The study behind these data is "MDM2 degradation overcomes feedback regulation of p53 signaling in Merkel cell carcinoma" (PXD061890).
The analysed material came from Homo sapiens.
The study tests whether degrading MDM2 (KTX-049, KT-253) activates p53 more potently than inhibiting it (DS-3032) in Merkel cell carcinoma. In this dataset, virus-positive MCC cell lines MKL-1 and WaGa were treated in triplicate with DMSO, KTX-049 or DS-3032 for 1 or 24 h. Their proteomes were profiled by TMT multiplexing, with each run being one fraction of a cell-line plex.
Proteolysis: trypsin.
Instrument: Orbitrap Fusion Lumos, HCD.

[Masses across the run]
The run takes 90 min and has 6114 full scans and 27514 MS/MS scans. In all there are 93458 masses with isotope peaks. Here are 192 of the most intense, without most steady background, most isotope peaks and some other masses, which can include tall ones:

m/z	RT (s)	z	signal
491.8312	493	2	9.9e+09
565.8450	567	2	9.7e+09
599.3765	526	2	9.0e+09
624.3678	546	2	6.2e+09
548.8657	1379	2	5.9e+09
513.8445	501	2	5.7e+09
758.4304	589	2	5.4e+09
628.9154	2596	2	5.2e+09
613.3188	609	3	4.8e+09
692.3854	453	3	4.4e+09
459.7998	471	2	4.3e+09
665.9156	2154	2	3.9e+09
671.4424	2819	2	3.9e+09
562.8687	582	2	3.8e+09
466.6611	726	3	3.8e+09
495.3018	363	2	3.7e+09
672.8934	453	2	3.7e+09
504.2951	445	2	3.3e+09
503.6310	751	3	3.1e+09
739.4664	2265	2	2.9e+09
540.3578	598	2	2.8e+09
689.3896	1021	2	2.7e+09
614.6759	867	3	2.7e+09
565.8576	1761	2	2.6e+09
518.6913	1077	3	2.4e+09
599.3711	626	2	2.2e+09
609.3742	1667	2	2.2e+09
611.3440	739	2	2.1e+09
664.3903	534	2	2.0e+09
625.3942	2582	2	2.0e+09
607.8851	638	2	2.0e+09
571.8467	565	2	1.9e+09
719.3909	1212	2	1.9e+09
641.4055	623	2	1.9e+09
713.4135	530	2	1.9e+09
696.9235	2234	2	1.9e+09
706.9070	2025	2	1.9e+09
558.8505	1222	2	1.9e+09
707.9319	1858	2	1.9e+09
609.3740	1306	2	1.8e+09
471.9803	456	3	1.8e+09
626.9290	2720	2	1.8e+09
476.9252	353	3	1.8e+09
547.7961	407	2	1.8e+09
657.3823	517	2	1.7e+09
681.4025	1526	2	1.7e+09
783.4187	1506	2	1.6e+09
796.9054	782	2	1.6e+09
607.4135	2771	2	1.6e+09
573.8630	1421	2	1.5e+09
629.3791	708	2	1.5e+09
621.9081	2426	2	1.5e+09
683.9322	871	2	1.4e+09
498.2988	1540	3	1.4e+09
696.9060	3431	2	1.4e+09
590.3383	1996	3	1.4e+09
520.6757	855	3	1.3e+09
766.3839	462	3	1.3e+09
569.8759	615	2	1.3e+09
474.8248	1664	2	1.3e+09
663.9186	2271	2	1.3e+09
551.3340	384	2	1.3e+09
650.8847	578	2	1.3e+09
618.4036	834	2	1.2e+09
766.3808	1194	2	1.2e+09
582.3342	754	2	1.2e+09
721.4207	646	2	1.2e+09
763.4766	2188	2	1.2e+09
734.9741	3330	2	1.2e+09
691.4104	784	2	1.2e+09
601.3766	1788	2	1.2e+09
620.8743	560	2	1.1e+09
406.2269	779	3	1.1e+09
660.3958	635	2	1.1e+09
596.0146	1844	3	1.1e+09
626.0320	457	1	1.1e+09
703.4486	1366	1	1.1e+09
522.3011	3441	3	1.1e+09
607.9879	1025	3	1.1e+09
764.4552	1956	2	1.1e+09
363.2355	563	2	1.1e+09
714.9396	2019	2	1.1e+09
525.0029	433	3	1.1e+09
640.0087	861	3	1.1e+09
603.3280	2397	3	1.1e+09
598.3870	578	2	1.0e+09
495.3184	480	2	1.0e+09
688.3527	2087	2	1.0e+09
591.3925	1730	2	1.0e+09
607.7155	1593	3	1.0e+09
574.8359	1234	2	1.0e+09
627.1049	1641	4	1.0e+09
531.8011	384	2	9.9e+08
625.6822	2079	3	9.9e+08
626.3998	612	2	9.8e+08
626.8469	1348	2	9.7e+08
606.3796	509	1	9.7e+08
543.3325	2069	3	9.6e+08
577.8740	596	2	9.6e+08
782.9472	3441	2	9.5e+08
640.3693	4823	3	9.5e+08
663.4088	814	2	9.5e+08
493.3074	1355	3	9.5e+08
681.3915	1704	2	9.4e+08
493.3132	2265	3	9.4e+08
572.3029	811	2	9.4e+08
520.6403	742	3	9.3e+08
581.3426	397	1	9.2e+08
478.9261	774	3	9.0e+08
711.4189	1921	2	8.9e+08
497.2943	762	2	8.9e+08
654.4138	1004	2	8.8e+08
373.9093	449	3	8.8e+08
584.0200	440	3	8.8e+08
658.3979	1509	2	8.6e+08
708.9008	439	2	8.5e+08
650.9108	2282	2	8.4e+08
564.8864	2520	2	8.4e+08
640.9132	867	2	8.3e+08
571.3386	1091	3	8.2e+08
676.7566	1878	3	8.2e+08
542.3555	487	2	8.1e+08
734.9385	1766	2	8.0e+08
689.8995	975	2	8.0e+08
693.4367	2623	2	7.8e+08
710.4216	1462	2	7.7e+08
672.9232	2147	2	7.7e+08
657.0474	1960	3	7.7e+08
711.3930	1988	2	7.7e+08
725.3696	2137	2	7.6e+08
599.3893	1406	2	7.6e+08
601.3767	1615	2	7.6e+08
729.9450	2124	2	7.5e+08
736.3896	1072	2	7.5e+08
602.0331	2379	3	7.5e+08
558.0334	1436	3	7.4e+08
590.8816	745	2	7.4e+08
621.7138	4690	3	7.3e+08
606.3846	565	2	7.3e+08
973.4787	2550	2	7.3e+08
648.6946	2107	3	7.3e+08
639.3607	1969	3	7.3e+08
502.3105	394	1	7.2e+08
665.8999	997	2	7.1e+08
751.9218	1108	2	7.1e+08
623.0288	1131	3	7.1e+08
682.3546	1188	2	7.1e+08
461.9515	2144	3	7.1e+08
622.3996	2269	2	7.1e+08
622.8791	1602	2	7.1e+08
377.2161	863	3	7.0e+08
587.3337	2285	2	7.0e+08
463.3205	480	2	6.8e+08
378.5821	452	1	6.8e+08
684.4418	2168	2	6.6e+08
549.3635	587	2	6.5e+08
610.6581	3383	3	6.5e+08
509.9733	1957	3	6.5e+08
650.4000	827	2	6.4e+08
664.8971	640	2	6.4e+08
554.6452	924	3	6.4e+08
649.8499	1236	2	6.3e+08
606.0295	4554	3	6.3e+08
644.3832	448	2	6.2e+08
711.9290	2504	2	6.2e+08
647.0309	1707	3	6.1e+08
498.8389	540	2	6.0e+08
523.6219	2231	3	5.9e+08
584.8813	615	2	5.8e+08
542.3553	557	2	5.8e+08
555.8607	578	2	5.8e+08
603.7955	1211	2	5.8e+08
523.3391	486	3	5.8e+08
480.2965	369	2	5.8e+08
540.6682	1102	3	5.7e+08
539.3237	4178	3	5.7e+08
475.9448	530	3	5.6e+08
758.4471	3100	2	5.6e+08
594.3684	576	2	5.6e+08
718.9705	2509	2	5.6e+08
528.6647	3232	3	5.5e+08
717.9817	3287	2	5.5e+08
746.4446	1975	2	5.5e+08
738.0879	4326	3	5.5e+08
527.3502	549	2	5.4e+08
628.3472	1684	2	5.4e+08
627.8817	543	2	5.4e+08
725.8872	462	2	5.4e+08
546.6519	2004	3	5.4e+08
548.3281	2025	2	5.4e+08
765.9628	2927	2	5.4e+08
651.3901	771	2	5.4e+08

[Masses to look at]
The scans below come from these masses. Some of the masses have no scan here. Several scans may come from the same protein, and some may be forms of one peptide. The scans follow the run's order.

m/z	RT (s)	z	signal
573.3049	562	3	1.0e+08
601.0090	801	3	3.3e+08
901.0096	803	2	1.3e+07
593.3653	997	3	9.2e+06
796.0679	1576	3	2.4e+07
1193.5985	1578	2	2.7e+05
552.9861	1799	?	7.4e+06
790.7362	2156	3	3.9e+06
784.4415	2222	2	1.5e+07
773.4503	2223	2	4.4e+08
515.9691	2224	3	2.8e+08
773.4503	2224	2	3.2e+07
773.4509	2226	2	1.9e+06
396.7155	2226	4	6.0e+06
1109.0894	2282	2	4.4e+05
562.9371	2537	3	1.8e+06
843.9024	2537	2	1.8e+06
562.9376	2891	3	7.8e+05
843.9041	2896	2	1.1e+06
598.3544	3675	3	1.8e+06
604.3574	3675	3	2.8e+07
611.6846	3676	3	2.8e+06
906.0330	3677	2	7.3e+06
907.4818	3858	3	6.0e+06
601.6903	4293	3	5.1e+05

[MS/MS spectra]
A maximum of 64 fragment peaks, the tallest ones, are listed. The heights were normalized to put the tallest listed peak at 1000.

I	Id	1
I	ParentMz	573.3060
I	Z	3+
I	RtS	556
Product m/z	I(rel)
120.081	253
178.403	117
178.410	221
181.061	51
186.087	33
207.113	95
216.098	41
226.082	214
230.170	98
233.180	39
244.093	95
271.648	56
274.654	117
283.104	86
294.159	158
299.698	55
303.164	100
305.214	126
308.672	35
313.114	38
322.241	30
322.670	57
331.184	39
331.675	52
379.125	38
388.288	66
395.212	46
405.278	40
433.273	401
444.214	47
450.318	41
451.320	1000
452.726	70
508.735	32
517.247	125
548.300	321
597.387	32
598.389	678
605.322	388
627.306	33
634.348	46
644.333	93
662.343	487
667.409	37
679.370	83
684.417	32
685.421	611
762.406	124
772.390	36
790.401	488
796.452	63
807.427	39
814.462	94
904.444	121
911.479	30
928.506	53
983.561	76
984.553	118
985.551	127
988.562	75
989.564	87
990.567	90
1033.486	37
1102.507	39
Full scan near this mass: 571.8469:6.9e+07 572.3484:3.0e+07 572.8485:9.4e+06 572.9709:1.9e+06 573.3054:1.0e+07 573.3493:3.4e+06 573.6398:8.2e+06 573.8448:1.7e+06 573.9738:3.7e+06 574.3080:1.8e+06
Identified fragments:
451.32 y1+ +K(tmtpro)
598.39 y2+ +F
299.70 y2++
685.42 y3+ +S
814.46 y4+ +E
928.51 y5+ +N
433.27 b1+ +(tmtpro)-Q
548.30 b2+ +D
605.32 b3+ +G
662.34 b4+ +G
790.40 b5+ +Q
904.44 b6+ +N
1033.49 b7+ +E
667.41 y3-H2O+
796.45 y4-H2O+
911.48 y5-NH3+
644.33 b4-H2O+
772.39 b5-H2O+
1102.51 b8-H2O+
405.28 a1+
634.35 a4+
762.41 a5+
186.09 internal GQ
216.10 internal NE-CO
226.08 internal NE-H2O
244.09 internal NE
120.08 immonium F
305.21 cleaved tag
Leading candidate: (tmtpro)-QDGGQNESFK(tmtpro), 0.99

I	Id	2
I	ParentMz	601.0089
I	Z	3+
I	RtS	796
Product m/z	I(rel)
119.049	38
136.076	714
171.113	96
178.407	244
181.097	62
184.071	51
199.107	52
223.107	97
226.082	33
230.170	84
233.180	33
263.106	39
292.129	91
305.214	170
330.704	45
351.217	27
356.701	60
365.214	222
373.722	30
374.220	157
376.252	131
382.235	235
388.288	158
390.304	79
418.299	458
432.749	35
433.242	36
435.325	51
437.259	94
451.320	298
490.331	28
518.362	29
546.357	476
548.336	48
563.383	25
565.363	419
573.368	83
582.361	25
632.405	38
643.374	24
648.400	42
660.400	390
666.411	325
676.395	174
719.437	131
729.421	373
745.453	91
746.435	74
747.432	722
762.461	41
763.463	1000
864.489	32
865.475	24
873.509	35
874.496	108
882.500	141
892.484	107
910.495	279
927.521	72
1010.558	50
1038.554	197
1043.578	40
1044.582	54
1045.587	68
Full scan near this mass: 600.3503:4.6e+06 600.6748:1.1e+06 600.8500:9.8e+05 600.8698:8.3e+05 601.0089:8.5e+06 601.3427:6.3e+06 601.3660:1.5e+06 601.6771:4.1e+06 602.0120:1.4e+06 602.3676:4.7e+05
Identified fragments:
451.32 y1+ +K(tmtpro)
565.36 y2+ +N
666.41 y3+ +T
763.46 y4+ +P
382.24 y4++
418.30 b1+ +(tmtpro)-L
546.36 b2+ +Q
660.40 b3+ +N
747.43 b4+ +S
910.50 b5+ +Y
1038.55 b6+ +Q
548.34 y2-NH3+
648.40 y3-H2O+
745.45 y4-H2O+
746.44 y4-NH3+
373.72 y4-NH3++
873.51 y5-H2O+
874.50 y5-NH3+
437.26 y5-H2O++
643.37 b3-NH3+
729.42 b4-H2O+
892.48 b5-H2O+
390.30 a1+
518.36 a2+
632.41 a3+
719.44 a4+
882.50 a5+
1010.56 a6+
171.11 internal PT-CO
181.10 internal PT-H2O
199.11 internal PT
292.13 internal YQ
136.08 immonium Y
305.21 cleaved tag
Leading candidate: (tmtpro)-LQNSYQPTNK(tmtpro), 0.99

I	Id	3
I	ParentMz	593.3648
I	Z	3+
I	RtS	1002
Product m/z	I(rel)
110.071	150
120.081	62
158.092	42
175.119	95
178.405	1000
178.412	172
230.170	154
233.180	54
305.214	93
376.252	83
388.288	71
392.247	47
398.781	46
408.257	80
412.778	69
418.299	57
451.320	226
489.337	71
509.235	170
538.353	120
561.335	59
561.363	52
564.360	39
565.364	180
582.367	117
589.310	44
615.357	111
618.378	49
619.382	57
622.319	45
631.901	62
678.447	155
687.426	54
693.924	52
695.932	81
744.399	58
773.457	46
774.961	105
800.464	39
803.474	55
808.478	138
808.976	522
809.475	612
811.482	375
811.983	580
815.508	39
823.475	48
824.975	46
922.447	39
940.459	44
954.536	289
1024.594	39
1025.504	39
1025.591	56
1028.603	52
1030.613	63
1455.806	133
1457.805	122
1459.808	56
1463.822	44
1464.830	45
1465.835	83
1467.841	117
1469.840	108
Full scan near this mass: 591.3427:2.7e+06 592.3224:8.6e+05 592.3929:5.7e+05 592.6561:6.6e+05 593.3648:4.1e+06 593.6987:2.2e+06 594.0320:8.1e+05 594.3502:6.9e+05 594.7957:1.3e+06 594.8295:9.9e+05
Identified fragments:
175.12 y1+ +R
615.36 y6+
744.40 y7+ +E
954.54 y9+ +PI
693.92 y10++ +K(tmtpro)
392.25 b1+ +(tmtpro)-S
412.78 b2++ +K(tmtpro)
582.37 b5++ +PIE
631.90 b6++ +V
695.93 b7++ +Q
158.09 y1-NH3+
305.21 cleaved tag
Leading candidate: (tmtpro)-SK(tmtpro)PIEVQVGGR, 0.90

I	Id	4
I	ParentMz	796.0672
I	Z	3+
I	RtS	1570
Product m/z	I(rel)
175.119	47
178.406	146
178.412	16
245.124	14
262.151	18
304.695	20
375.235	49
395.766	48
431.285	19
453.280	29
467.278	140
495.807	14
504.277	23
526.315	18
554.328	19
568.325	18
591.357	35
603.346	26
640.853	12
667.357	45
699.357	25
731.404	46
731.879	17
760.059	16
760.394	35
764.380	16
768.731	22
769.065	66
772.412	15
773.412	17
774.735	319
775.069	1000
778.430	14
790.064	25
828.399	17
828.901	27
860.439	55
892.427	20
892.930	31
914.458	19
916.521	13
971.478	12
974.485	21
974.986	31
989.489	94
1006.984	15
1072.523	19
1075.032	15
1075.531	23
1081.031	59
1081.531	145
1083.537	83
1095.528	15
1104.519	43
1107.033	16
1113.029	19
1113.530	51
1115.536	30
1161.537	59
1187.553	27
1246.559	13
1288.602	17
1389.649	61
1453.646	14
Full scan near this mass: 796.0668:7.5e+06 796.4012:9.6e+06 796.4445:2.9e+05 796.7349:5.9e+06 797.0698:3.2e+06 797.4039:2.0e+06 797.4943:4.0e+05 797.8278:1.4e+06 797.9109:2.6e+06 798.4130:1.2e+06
Identified fragments:
175.12 y1+ +R
262.15 y2+ +S
375.24 y3+ +L
504.28 y4+ +E
603.35 y5+ +V
731.40 y6+ +Q
860.44 y7+ +E
989.49 y8+ +E
1104.52 y9+ +D
1453.65 y12+ +TTM(ox)
304.70 b2++ +(tmtpro)-FR
467.28 b5++ +PID
568.33 b7++ +TT
699.36 b9++ +M(ox)D
828.40 b11++ +EE
892.43 b12++ +Q
245.12 y2-NH3+
971.48 y8-H2O+
1187.55 y10-CH4SO+
1288.60 y11-CH4SO+
1389.65 y12-CH4SO+
591.36 b2-NH3+
916.52 b5-NH3+
774.74 p-CH4SO+++
790.06 p-H2O+++
828.90 b11++ 13C
892.93 b12++ 13C
Leading candidate: (tmtpro)-FRPIDTTM(ox)DEEQVELSR, 0.99

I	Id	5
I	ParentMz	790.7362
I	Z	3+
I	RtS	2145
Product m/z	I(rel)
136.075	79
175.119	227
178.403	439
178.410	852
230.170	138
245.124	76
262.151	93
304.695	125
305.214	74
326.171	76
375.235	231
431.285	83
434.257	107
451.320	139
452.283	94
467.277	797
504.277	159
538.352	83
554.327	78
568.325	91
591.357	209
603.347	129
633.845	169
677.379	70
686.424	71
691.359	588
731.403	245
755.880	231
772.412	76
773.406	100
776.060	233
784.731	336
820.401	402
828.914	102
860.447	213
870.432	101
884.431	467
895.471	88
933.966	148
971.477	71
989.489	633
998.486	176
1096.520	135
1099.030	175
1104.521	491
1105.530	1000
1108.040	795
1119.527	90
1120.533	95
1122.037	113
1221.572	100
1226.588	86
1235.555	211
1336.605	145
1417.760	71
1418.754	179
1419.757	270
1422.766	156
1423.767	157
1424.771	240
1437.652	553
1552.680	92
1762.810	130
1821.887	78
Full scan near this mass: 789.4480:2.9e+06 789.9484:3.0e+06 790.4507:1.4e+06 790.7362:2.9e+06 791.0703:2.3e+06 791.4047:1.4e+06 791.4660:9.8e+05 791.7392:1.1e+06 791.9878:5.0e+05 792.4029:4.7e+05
Relative to scan 4, this peptide measures about 15.99 Da lighter. The peaks in common include that scan's y2+, y3+, y4+, y5+, y6+, y7+, y8+ and y9+. Moved by the same mass, divided by the ion's charge: that scan's b9++ to 691.36, b11++ to 820.40, b12++ to 884.43, y12+ to 1437.65.
Identified fragments:
175.12 y1+ +R
262.15 y2+ +S
375.24 y3+ +L
504.28 y4+ +E
603.35 y5+ +V
731.40 y6+ +Q
860.45 y7+ +E
989.49 y8+ +E
1104.52 y9+ +D
1235.56 y10+ +M
1336.61 y11+ +T
1437.65 y12+ +T
1552.68 y13+ +D
1762.81 y15+ +PI
452.28 b1+ +(tmtpro)-F
304.70 b2++ +R
467.28 b5++ +PID
568.33 b7++ +TT
633.85 b8++ +M
691.36 b9++ +D
755.88 b10++ +E
820.40 b11++ +E
884.43 b12++ +Q
933.97 b13++ +V
998.49 b14++ +E
245.12 y2-NH3+
971.48 y8-H2O+
591.36 b2-NH3+
784.73 p-H2O+++
326.17 internal PID
305.21 cleaved tag
Leading candidate: (tmtpro)-FRPIDTTMDEEQVELSR, 0.99

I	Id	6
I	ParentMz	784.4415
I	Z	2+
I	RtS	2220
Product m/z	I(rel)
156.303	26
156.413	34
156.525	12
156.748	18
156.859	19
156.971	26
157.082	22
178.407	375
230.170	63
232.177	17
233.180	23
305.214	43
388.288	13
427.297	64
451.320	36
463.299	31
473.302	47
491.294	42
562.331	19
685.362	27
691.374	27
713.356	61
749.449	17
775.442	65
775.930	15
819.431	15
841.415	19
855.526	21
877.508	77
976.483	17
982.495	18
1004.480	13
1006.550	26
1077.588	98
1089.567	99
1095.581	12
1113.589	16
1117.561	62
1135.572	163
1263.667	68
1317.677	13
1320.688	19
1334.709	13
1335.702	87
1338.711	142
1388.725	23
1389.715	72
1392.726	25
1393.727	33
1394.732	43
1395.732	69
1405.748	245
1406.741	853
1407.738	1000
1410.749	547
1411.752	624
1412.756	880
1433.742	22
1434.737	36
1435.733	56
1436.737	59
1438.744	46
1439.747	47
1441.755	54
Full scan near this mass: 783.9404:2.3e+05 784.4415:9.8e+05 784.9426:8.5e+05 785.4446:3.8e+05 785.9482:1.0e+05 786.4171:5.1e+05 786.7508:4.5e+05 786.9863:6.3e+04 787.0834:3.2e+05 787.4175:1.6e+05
Identified fragments:
451.32 y1+ +K(tmtpro)
855.53 y4+ +QYL
1006.55 y5+ +E(na)
1077.59 y6+ +A
491.29 b1+ +(tmtpro)-W
562.33 b2+ +A
713.36 b3+ +E(na)
841.42 b4+ +Q
1004.48 b5+ +Y
1117.56 b6+ +L
463.30 a1+
685.36 a3+
976.48 a5+
1089.57 a6+
775.44 p-H2O++
775.93 p-NH3++
305.21 cleaved tag
Leading candidate: (tmtpro)-WAEQYLK(tmtpro) + a sodium ion in place of a proton (+21.982 Da) (site open), 0.40

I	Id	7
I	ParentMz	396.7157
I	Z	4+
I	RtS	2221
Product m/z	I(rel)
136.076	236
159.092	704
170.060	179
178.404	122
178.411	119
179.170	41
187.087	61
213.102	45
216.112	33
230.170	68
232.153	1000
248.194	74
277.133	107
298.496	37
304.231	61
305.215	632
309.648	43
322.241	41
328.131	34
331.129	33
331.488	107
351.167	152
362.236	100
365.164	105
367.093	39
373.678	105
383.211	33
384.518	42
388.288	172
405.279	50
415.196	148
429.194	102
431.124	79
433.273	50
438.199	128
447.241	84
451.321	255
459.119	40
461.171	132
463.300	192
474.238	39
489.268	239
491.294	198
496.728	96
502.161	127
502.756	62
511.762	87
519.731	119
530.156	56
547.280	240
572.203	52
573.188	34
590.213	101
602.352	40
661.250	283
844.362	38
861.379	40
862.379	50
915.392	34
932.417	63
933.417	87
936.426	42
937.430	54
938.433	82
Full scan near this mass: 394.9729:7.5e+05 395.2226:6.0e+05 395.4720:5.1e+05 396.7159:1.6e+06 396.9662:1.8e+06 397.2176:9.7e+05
Identified fragments: -
Leading candidate: unknown

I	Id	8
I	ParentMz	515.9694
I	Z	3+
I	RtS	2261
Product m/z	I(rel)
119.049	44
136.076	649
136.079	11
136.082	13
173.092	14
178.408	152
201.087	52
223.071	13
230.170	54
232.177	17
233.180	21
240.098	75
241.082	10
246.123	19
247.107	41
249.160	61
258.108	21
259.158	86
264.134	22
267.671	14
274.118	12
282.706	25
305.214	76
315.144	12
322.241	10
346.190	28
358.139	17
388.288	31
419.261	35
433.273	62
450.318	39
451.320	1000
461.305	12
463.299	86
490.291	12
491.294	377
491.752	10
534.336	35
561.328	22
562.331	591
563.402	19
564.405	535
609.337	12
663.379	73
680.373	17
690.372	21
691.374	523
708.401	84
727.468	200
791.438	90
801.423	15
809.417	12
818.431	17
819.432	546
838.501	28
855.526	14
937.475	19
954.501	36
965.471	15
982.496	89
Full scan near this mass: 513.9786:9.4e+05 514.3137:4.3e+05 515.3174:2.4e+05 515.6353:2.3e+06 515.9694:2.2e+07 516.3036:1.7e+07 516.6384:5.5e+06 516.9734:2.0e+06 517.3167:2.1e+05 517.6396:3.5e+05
Identified fragments:
451.32 y1+ +K(tmtpro)
564.41 y2+ +L
282.71 y2++
727.47 y3+ +Y
855.53 y4+ +Q
491.29 b1+ +(tmtpro)-W
562.33 b2+ +A
691.37 b3+ +E
819.43 b4+ +Q
982.50 b5+ +Y
838.50 y4-NH3+
801.42 b4-H2O+
965.47 b5-NH3+
463.30 a1+
534.34 a2+
663.38 a3+
791.44 a4+
954.50 a5+
173.09 internal AE-CO
201.09 internal AE
240.10 internal EQ-H2O
258.11 internal EQ
136.08 immonium Y
305.21 cleaved tag
Leading candidate: (tmtpro)-WAEQYLK(tmtpro), 0.99

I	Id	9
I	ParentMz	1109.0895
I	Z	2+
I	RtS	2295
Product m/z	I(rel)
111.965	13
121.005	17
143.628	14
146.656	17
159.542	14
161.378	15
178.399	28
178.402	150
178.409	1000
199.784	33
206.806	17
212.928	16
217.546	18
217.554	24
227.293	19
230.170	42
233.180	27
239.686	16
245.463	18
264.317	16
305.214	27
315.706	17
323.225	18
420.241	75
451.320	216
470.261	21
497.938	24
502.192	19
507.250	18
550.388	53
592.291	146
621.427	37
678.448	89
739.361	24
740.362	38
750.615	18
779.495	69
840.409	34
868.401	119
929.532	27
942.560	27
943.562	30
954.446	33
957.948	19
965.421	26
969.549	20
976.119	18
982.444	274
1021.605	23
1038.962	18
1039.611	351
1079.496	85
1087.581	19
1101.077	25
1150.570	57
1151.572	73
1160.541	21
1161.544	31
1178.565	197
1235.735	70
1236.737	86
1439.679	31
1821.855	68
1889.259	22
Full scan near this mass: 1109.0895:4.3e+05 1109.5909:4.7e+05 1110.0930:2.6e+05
Identified fragments:
451.32 y1+ +K(tmtpro)
550.39 y2+ +V
621.43 y3+ +A
678.45 y4+ +G
779.50 y5+ +T
942.56 y6+ +Y
1039.61 y7+ +P
1235.74 y9+ +PV
420.24 b1+ +(tmtpro)-D
592.29 b3+ +GD
739.36 b4+ +F
868.40 b5+ +E
982.44 b6+ +N
1079.50 b7+ +P
1178.57 b8+ +V
1021.61 y7-H2O+
965.42 b6-NH3+
1161.54 b8-NH3+
840.41 a5+
954.45 a6+
1150.57 a8+
305.21 cleaved tag
943.56 y6+ 13C
1151.57 a8+ 13C
1236.74 y9+ 13C
Leading candidate: (tmtpro)-DGDFENPVPYTGAVK(tmtpro), 0.99

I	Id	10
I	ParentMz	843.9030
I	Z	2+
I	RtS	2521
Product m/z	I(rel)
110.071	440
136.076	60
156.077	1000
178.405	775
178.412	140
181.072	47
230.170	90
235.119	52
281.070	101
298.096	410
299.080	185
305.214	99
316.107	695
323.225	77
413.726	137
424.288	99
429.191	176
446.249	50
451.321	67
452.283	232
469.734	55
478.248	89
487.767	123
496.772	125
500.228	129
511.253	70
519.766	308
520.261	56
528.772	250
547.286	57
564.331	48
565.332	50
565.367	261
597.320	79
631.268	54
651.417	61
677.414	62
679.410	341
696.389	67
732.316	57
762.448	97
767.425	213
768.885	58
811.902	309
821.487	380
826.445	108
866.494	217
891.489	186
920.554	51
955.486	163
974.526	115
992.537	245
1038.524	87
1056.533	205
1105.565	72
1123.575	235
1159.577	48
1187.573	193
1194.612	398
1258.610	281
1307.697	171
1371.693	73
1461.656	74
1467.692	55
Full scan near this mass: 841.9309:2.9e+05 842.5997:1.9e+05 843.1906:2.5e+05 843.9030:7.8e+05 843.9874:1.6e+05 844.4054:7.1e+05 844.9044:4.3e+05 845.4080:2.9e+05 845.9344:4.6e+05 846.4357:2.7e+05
Identified fragments:
156.08 y1+ +H
316.11 y2+ +C(cam)
429.19 y3+ +L
500.23 y4+ +A
631.27 y5+ +M
732.32 y6+ +T
452.28 b1+ +(tmtpro)-F
565.37 b2+ +L
679.41 b3+ +N
826.45 b4+ +M(ox)
955.49 b5+ +E
1056.53 b6+ +T
1187.57 b7+ +M
1258.61 b8+ +A
1371.69 b9+ +L
298.10 y2-H2O+
762.45 b4-CH4SO+
891.49 b5-CH4SO+
992.54 b6-CH4SO+
1038.52 b6-H2O+
1123.58 b7-CH4SO+
1194.61 b8-CH4SO+
1307.70 b9-CH4SO+
424.29 a1+
651.42 a3+
1159.58 a7+
811.90 p-CH4SO++
110.07 immonium H
305.21 cleaved tag
Leading candidate: (tmtpro)-FLNM(ox)ETMALC(cam)H, 0.99

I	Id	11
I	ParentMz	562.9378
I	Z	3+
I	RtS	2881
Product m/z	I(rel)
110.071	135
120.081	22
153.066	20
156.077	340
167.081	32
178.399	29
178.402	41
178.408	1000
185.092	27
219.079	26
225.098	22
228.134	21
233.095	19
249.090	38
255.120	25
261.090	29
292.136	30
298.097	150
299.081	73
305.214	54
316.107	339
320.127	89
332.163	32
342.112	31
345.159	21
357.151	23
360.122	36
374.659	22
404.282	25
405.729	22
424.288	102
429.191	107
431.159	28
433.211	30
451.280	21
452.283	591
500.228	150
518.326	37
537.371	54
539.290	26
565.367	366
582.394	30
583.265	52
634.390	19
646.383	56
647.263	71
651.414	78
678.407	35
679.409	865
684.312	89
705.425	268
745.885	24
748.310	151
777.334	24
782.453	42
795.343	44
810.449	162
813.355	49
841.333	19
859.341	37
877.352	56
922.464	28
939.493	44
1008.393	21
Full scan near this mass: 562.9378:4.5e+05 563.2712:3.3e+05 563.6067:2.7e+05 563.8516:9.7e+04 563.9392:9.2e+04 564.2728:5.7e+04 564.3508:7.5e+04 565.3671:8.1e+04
Same neutral mass as scan 10, in a different charge state, but 6 min later. A modification may sit on another residue here, which would move the fragments between the two sites. Shared peaks include scan 10's b1+, b2+, b3+, y1+, y2+, y3+ and y4+.
Identified fragments:
156.08 y1+ +H
316.11 y2+ +C(cam)
429.19 y3+ +L
500.23 y4+ +A
647.26 y5+ +M(ox)
748.31 y6+ +T
374.66 y6++
877.35 y7+ +E
1008.39 y8+ +M
452.28 b1+ +(tmtpro)-F
565.37 b2+ +L
679.41 b3+ +N
810.45 b4+ +M
939.49 b5+ +E
298.10 y2-H2O+
583.27 y5-CH4SO+
684.31 y6-CH4SO+
813.36 y7-CH4SO+
859.34 y7-H2O+
922.46 b5-NH3+
424.29 a1+
537.37 a2+
651.41 a3+
782.45 a4+
219.08 internal M(ox)A
228.13 internal LN
233.10 internal ME-CO
249.09 internal TM(ox)
261.09 internal ME
320.13 internal TM(ox)A
332.16 internal M(ox)AL
345.16 internal ALC(cam)
433.21 internal TM(ox)AL
110.07 immonium H
120.08 immonium F
305.21 cleaved tag
Leading candidate: (tmtpro)-FLNMETM(ox)ALC(cam)H, 0.99

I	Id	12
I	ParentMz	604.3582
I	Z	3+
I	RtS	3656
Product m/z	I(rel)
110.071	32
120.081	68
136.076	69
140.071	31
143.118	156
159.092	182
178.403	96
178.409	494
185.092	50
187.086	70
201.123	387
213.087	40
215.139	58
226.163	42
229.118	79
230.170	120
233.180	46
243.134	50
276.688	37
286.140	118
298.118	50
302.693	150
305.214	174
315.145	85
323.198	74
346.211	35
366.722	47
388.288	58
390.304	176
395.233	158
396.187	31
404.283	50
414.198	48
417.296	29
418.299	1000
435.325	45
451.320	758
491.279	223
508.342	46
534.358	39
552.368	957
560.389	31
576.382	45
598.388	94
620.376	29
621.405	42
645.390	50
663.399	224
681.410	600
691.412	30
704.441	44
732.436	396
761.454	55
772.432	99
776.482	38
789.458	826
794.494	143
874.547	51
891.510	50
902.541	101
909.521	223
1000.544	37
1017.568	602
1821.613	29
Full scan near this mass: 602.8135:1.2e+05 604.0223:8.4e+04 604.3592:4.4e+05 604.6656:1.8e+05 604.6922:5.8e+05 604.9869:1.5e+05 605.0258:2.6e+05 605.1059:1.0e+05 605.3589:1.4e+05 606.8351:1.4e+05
Identified fragments:
451.32 y1+ +K(tmtpro)
226.16 y1++
552.37 y2+ +T
276.69 y2++
681.41 y3+ +E
794.49 y4+ +I
909.52 y5+ +D
418.30 b1+ +(tmtpro)-I
732.44 b3+ +WQ
789.46 b4+ +G
902.54 b5+ +I
1017.57 b6+ +D
534.36 y2-H2O+
663.40 y3-H2O+
776.48 y4-H2O+
891.51 y5-H2O+
772.43 b4-NH3+
1000.54 b6-NH3+
390.30 a1+
576.38 a2+
704.44 a3+
874.55 a5+
201.12 internal ID-CO
215.14 internal IE-CO
229.12 internal ID
243.13 internal IE
286.14 internal GID
315.15 internal WQ
414.20 internal QGID
159.09 immonium W
305.21 cleaved tag
Leading candidate: (tmtpro)-IWQGIDIETK(tmtpro), 0.99

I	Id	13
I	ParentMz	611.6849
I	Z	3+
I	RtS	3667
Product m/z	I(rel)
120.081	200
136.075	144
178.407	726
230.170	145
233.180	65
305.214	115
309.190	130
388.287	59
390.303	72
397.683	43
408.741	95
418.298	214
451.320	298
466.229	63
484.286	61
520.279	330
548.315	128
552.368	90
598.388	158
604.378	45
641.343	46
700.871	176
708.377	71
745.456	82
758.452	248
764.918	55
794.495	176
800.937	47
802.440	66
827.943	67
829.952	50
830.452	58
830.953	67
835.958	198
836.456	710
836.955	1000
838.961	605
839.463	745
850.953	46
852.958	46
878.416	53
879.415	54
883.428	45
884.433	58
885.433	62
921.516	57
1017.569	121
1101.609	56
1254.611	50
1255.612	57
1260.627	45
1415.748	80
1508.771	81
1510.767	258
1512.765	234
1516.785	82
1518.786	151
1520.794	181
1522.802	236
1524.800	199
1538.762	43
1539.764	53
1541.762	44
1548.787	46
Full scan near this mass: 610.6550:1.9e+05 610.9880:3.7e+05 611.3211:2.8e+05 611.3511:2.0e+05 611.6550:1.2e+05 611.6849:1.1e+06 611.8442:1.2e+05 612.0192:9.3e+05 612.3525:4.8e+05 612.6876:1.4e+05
Identified fragments:
451.32 y1+ +K(tmtpro)
552.37 y2+ +T
794.50 y4+ +IE
1101.61 y7+ +GID(na)
1415.75 y9+ +WQ
708.38 y9++
418.30 b1+ +(tmtpro)-I
604.38 b2+ +W
390.30 a1+
305.21 cleaved tag
Leading candidate: (tmtpro)-IWQGIDIETK(tmtpro), carrying a sodium ion in place of a proton (+21.982 Da) at an undetermined site, 0.40

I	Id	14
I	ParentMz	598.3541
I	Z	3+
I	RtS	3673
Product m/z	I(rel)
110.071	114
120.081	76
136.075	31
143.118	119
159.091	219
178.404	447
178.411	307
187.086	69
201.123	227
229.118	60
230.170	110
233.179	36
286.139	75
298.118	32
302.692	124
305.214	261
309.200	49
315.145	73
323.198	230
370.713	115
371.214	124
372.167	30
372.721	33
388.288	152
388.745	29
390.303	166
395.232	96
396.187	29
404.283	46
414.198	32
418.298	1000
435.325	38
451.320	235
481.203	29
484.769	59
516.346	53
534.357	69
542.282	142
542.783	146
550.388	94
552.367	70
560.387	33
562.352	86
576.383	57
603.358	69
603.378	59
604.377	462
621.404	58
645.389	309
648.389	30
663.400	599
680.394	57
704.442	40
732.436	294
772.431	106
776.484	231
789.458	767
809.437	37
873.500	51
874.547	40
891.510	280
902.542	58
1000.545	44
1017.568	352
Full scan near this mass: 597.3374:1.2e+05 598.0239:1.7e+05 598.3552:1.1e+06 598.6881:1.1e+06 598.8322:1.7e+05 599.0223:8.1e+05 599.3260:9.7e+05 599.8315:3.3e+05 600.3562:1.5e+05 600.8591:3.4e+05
Against scan 12, this peptide measures about 18.01 Da lighter. Shared peaks include that scan's b1+, b3+, b4+, b5+, b6+ and y1+. Shifted by that mass: that scan's y2+ to 534.36, y3+ to 663.40, y4+ to 776.48, y5+ to 891.51.
Identified fragments:
451.32 y1+ +K(tmtpro)
534.36 y2+ +T(-h2o)
663.40 y3+ +E
776.48 y4+ +I
388.75 y4++
891.51 y5+ +D
418.30 b1+ +(tmtpro)-I
604.38 b2+ +W
732.44 b3+ +Q
789.46 b4+ +G
902.54 b5+ +I
1017.57 b6+ +D
516.35 y2-H2O+
645.39 y3-H2O+
323.20 y3-H2O++
873.50 y5-H2O+
772.43 b4-NH3+
1000.55 b6-NH3+
390.30 a1+
576.38 a2+
704.44 a3+
874.55 a5+
201.12 internal ID-CO
229.12 internal ID
286.14 internal GID
315.15 internal WQ
372.17 internal WQG
414.20 internal QGID
159.09 immonium W
305.21 cleaved tag
Leading candidate: (tmtpro)-IWQGIDIET(-h2o)K(tmtpro), 0.65; or (tmtpro)-IWQGIDIE(-h2o)TK(tmtpro), 0.25

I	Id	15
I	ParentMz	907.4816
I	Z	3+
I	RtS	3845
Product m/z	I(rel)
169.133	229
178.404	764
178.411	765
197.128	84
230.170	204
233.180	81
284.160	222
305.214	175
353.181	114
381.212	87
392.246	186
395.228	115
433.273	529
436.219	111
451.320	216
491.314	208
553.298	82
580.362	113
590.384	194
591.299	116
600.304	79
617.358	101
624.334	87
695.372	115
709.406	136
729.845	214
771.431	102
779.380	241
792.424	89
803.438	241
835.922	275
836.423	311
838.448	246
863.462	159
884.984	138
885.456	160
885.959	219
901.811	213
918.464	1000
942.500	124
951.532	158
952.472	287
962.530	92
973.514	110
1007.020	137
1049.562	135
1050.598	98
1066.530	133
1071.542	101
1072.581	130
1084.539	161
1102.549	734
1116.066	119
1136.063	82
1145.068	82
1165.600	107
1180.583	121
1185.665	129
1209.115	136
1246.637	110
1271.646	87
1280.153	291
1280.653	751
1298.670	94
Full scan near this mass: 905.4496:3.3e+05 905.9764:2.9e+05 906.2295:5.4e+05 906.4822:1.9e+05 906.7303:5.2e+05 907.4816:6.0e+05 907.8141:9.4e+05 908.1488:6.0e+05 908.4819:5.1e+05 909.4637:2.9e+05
Identified fragments: -
Leading candidate: unidentified

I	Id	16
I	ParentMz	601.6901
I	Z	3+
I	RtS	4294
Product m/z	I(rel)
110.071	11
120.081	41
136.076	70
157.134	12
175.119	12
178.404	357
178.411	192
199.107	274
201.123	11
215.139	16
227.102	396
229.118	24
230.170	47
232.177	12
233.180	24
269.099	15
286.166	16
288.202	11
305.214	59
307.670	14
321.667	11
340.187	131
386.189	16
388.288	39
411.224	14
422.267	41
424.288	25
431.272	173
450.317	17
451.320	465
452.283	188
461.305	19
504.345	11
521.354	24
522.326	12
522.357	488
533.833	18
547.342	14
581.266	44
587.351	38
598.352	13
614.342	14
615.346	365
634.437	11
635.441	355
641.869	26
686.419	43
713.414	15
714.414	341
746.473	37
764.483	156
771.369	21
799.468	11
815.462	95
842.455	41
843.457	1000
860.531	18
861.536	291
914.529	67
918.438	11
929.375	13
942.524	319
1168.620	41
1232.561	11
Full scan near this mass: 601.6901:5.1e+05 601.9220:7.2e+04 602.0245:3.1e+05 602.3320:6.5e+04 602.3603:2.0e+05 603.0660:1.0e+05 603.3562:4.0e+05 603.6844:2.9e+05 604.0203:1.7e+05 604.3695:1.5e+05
Identified fragments:
451.32 y1+ +K(tmtpro)
522.36 y2+ +A
635.44 y3+ +L
764.48 y4+ +E
861.54 y5+ +P
431.27 y5++
452.28 b1+ +(tmtpro)-F
615.35 b2+ +Y
714.41 b3+ +V
843.46 b4+ +E
942.52 b5+ +V
1168.62 b7+ +PE
504.35 y2-H2O+
746.47 y4-H2O+
422.27 y5-H2O++
424.29 a1+
587.35 a2+
686.42 a3+
815.46 a4+
914.53 a5+
199.11 internal PE-CO
201.12 internal VE-CO
227.10 internal PE
229.12 internal VE
340.19 internal PEL
411.22 internal PELA
120.08 immonium F
136.08 immonium Y
305.21 cleaved tag
Leading candidate: (tmtpro)-FYVEVPELAK(tmtpro), 0.99

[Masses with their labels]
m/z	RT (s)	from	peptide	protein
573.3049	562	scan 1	(tmtpro)-QDGGQNESFK(tmtpro)	DDX46
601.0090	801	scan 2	(tmtpro)-LQNSYQPTNK(tmtpro)	DDX46
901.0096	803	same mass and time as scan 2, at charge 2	(tmtpro)-LQNSYQPTNK(tmtpro)	DDX46
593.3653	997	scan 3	(tmtpro)-SK(tmtpro)PIEVQVGGR	DDX46
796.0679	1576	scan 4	(tmtpro)-FRPIDTTM(ox)DEEQVELSR	TESC
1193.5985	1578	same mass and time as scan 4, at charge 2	(tmtpro)-FRPIDTTM(ox)DEEQVELSR	TESC
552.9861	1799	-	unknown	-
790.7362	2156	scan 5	(tmtpro)-FRPIDTTMDEEQVELSR	TESC
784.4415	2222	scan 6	(tmtpro)-WAEQYLK(tmtpro) with a sodium ion in place of a proton (+21.982 Da) (unlocalised) (only a guess)	ERP29, if the peptide is right
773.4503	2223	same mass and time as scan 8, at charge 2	(tmtpro)-WAEQYLK(tmtpro)	ERP29
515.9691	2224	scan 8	(tmtpro)-WAEQYLK(tmtpro)	ERP29
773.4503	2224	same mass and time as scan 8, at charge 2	(tmtpro)-WAEQYLK(tmtpro)	ERP29
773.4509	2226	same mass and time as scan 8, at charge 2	(tmtpro)-WAEQYLK(tmtpro)	ERP29
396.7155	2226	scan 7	unknown	-
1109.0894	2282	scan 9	(tmtpro)-DGDFENPVPYTGAVK(tmtpro)	ERP29
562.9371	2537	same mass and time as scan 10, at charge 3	(tmtpro)-FLNM(ox)ETMALC(cam)H	TESC
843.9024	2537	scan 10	(tmtpro)-FLNM(ox)ETMALC(cam)H	TESC
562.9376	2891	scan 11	(tmtpro)-FLNMETM(ox)ALC(cam)H	TESC
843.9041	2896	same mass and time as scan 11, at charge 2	(tmtpro)-FLNMETM(ox)ALC(cam)H	TESC
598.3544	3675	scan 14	(tmtpro)-IWQGIDIET(-h2o)K(tmtpro) (site uncertain)	TESC
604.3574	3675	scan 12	(tmtpro)-IWQGIDIETK(tmtpro)	TESC
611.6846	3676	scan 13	(tmtpro)-IWQGIDIETK(tmtpro), carrying a sodium ion in place of a proton (+21.982 Da) at an undetermined site (only a guess)	TESC, if the peptide is right
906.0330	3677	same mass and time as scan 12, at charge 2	(tmtpro)-IWQGIDIETK(tmtpro)	TESC
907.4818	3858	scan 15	unknown	-
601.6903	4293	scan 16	(tmtpro)-FYVEVPELAK(tmtpro)	DDX46

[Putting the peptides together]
- Scans 1, 2, 3 and 16: 4 peptides of Probable ATP-dependent RNA helicase DDX46 (DDX46, Q7L014). These scans cover residues 335-344, 576-586, 921-930 and 1016-1025 of its 1031 residues.
- Scans 4, 5, 10, 11, 12 and 14: 3 peptides of Calcineurin B homologous protein 3 (TESC, Q96BS2). These scans cover residues 95-111, 190-199 and 204-214 of its 214 residues. Scan 13 may belong here too.
- Scans 8 and 9: 2 peptides of Endoplasmic reticulum resident protein 29 (ERP29, P30040). These scans cover residues 123-137 and 198-204 of its 261 residues. Scan 6 may belong here too.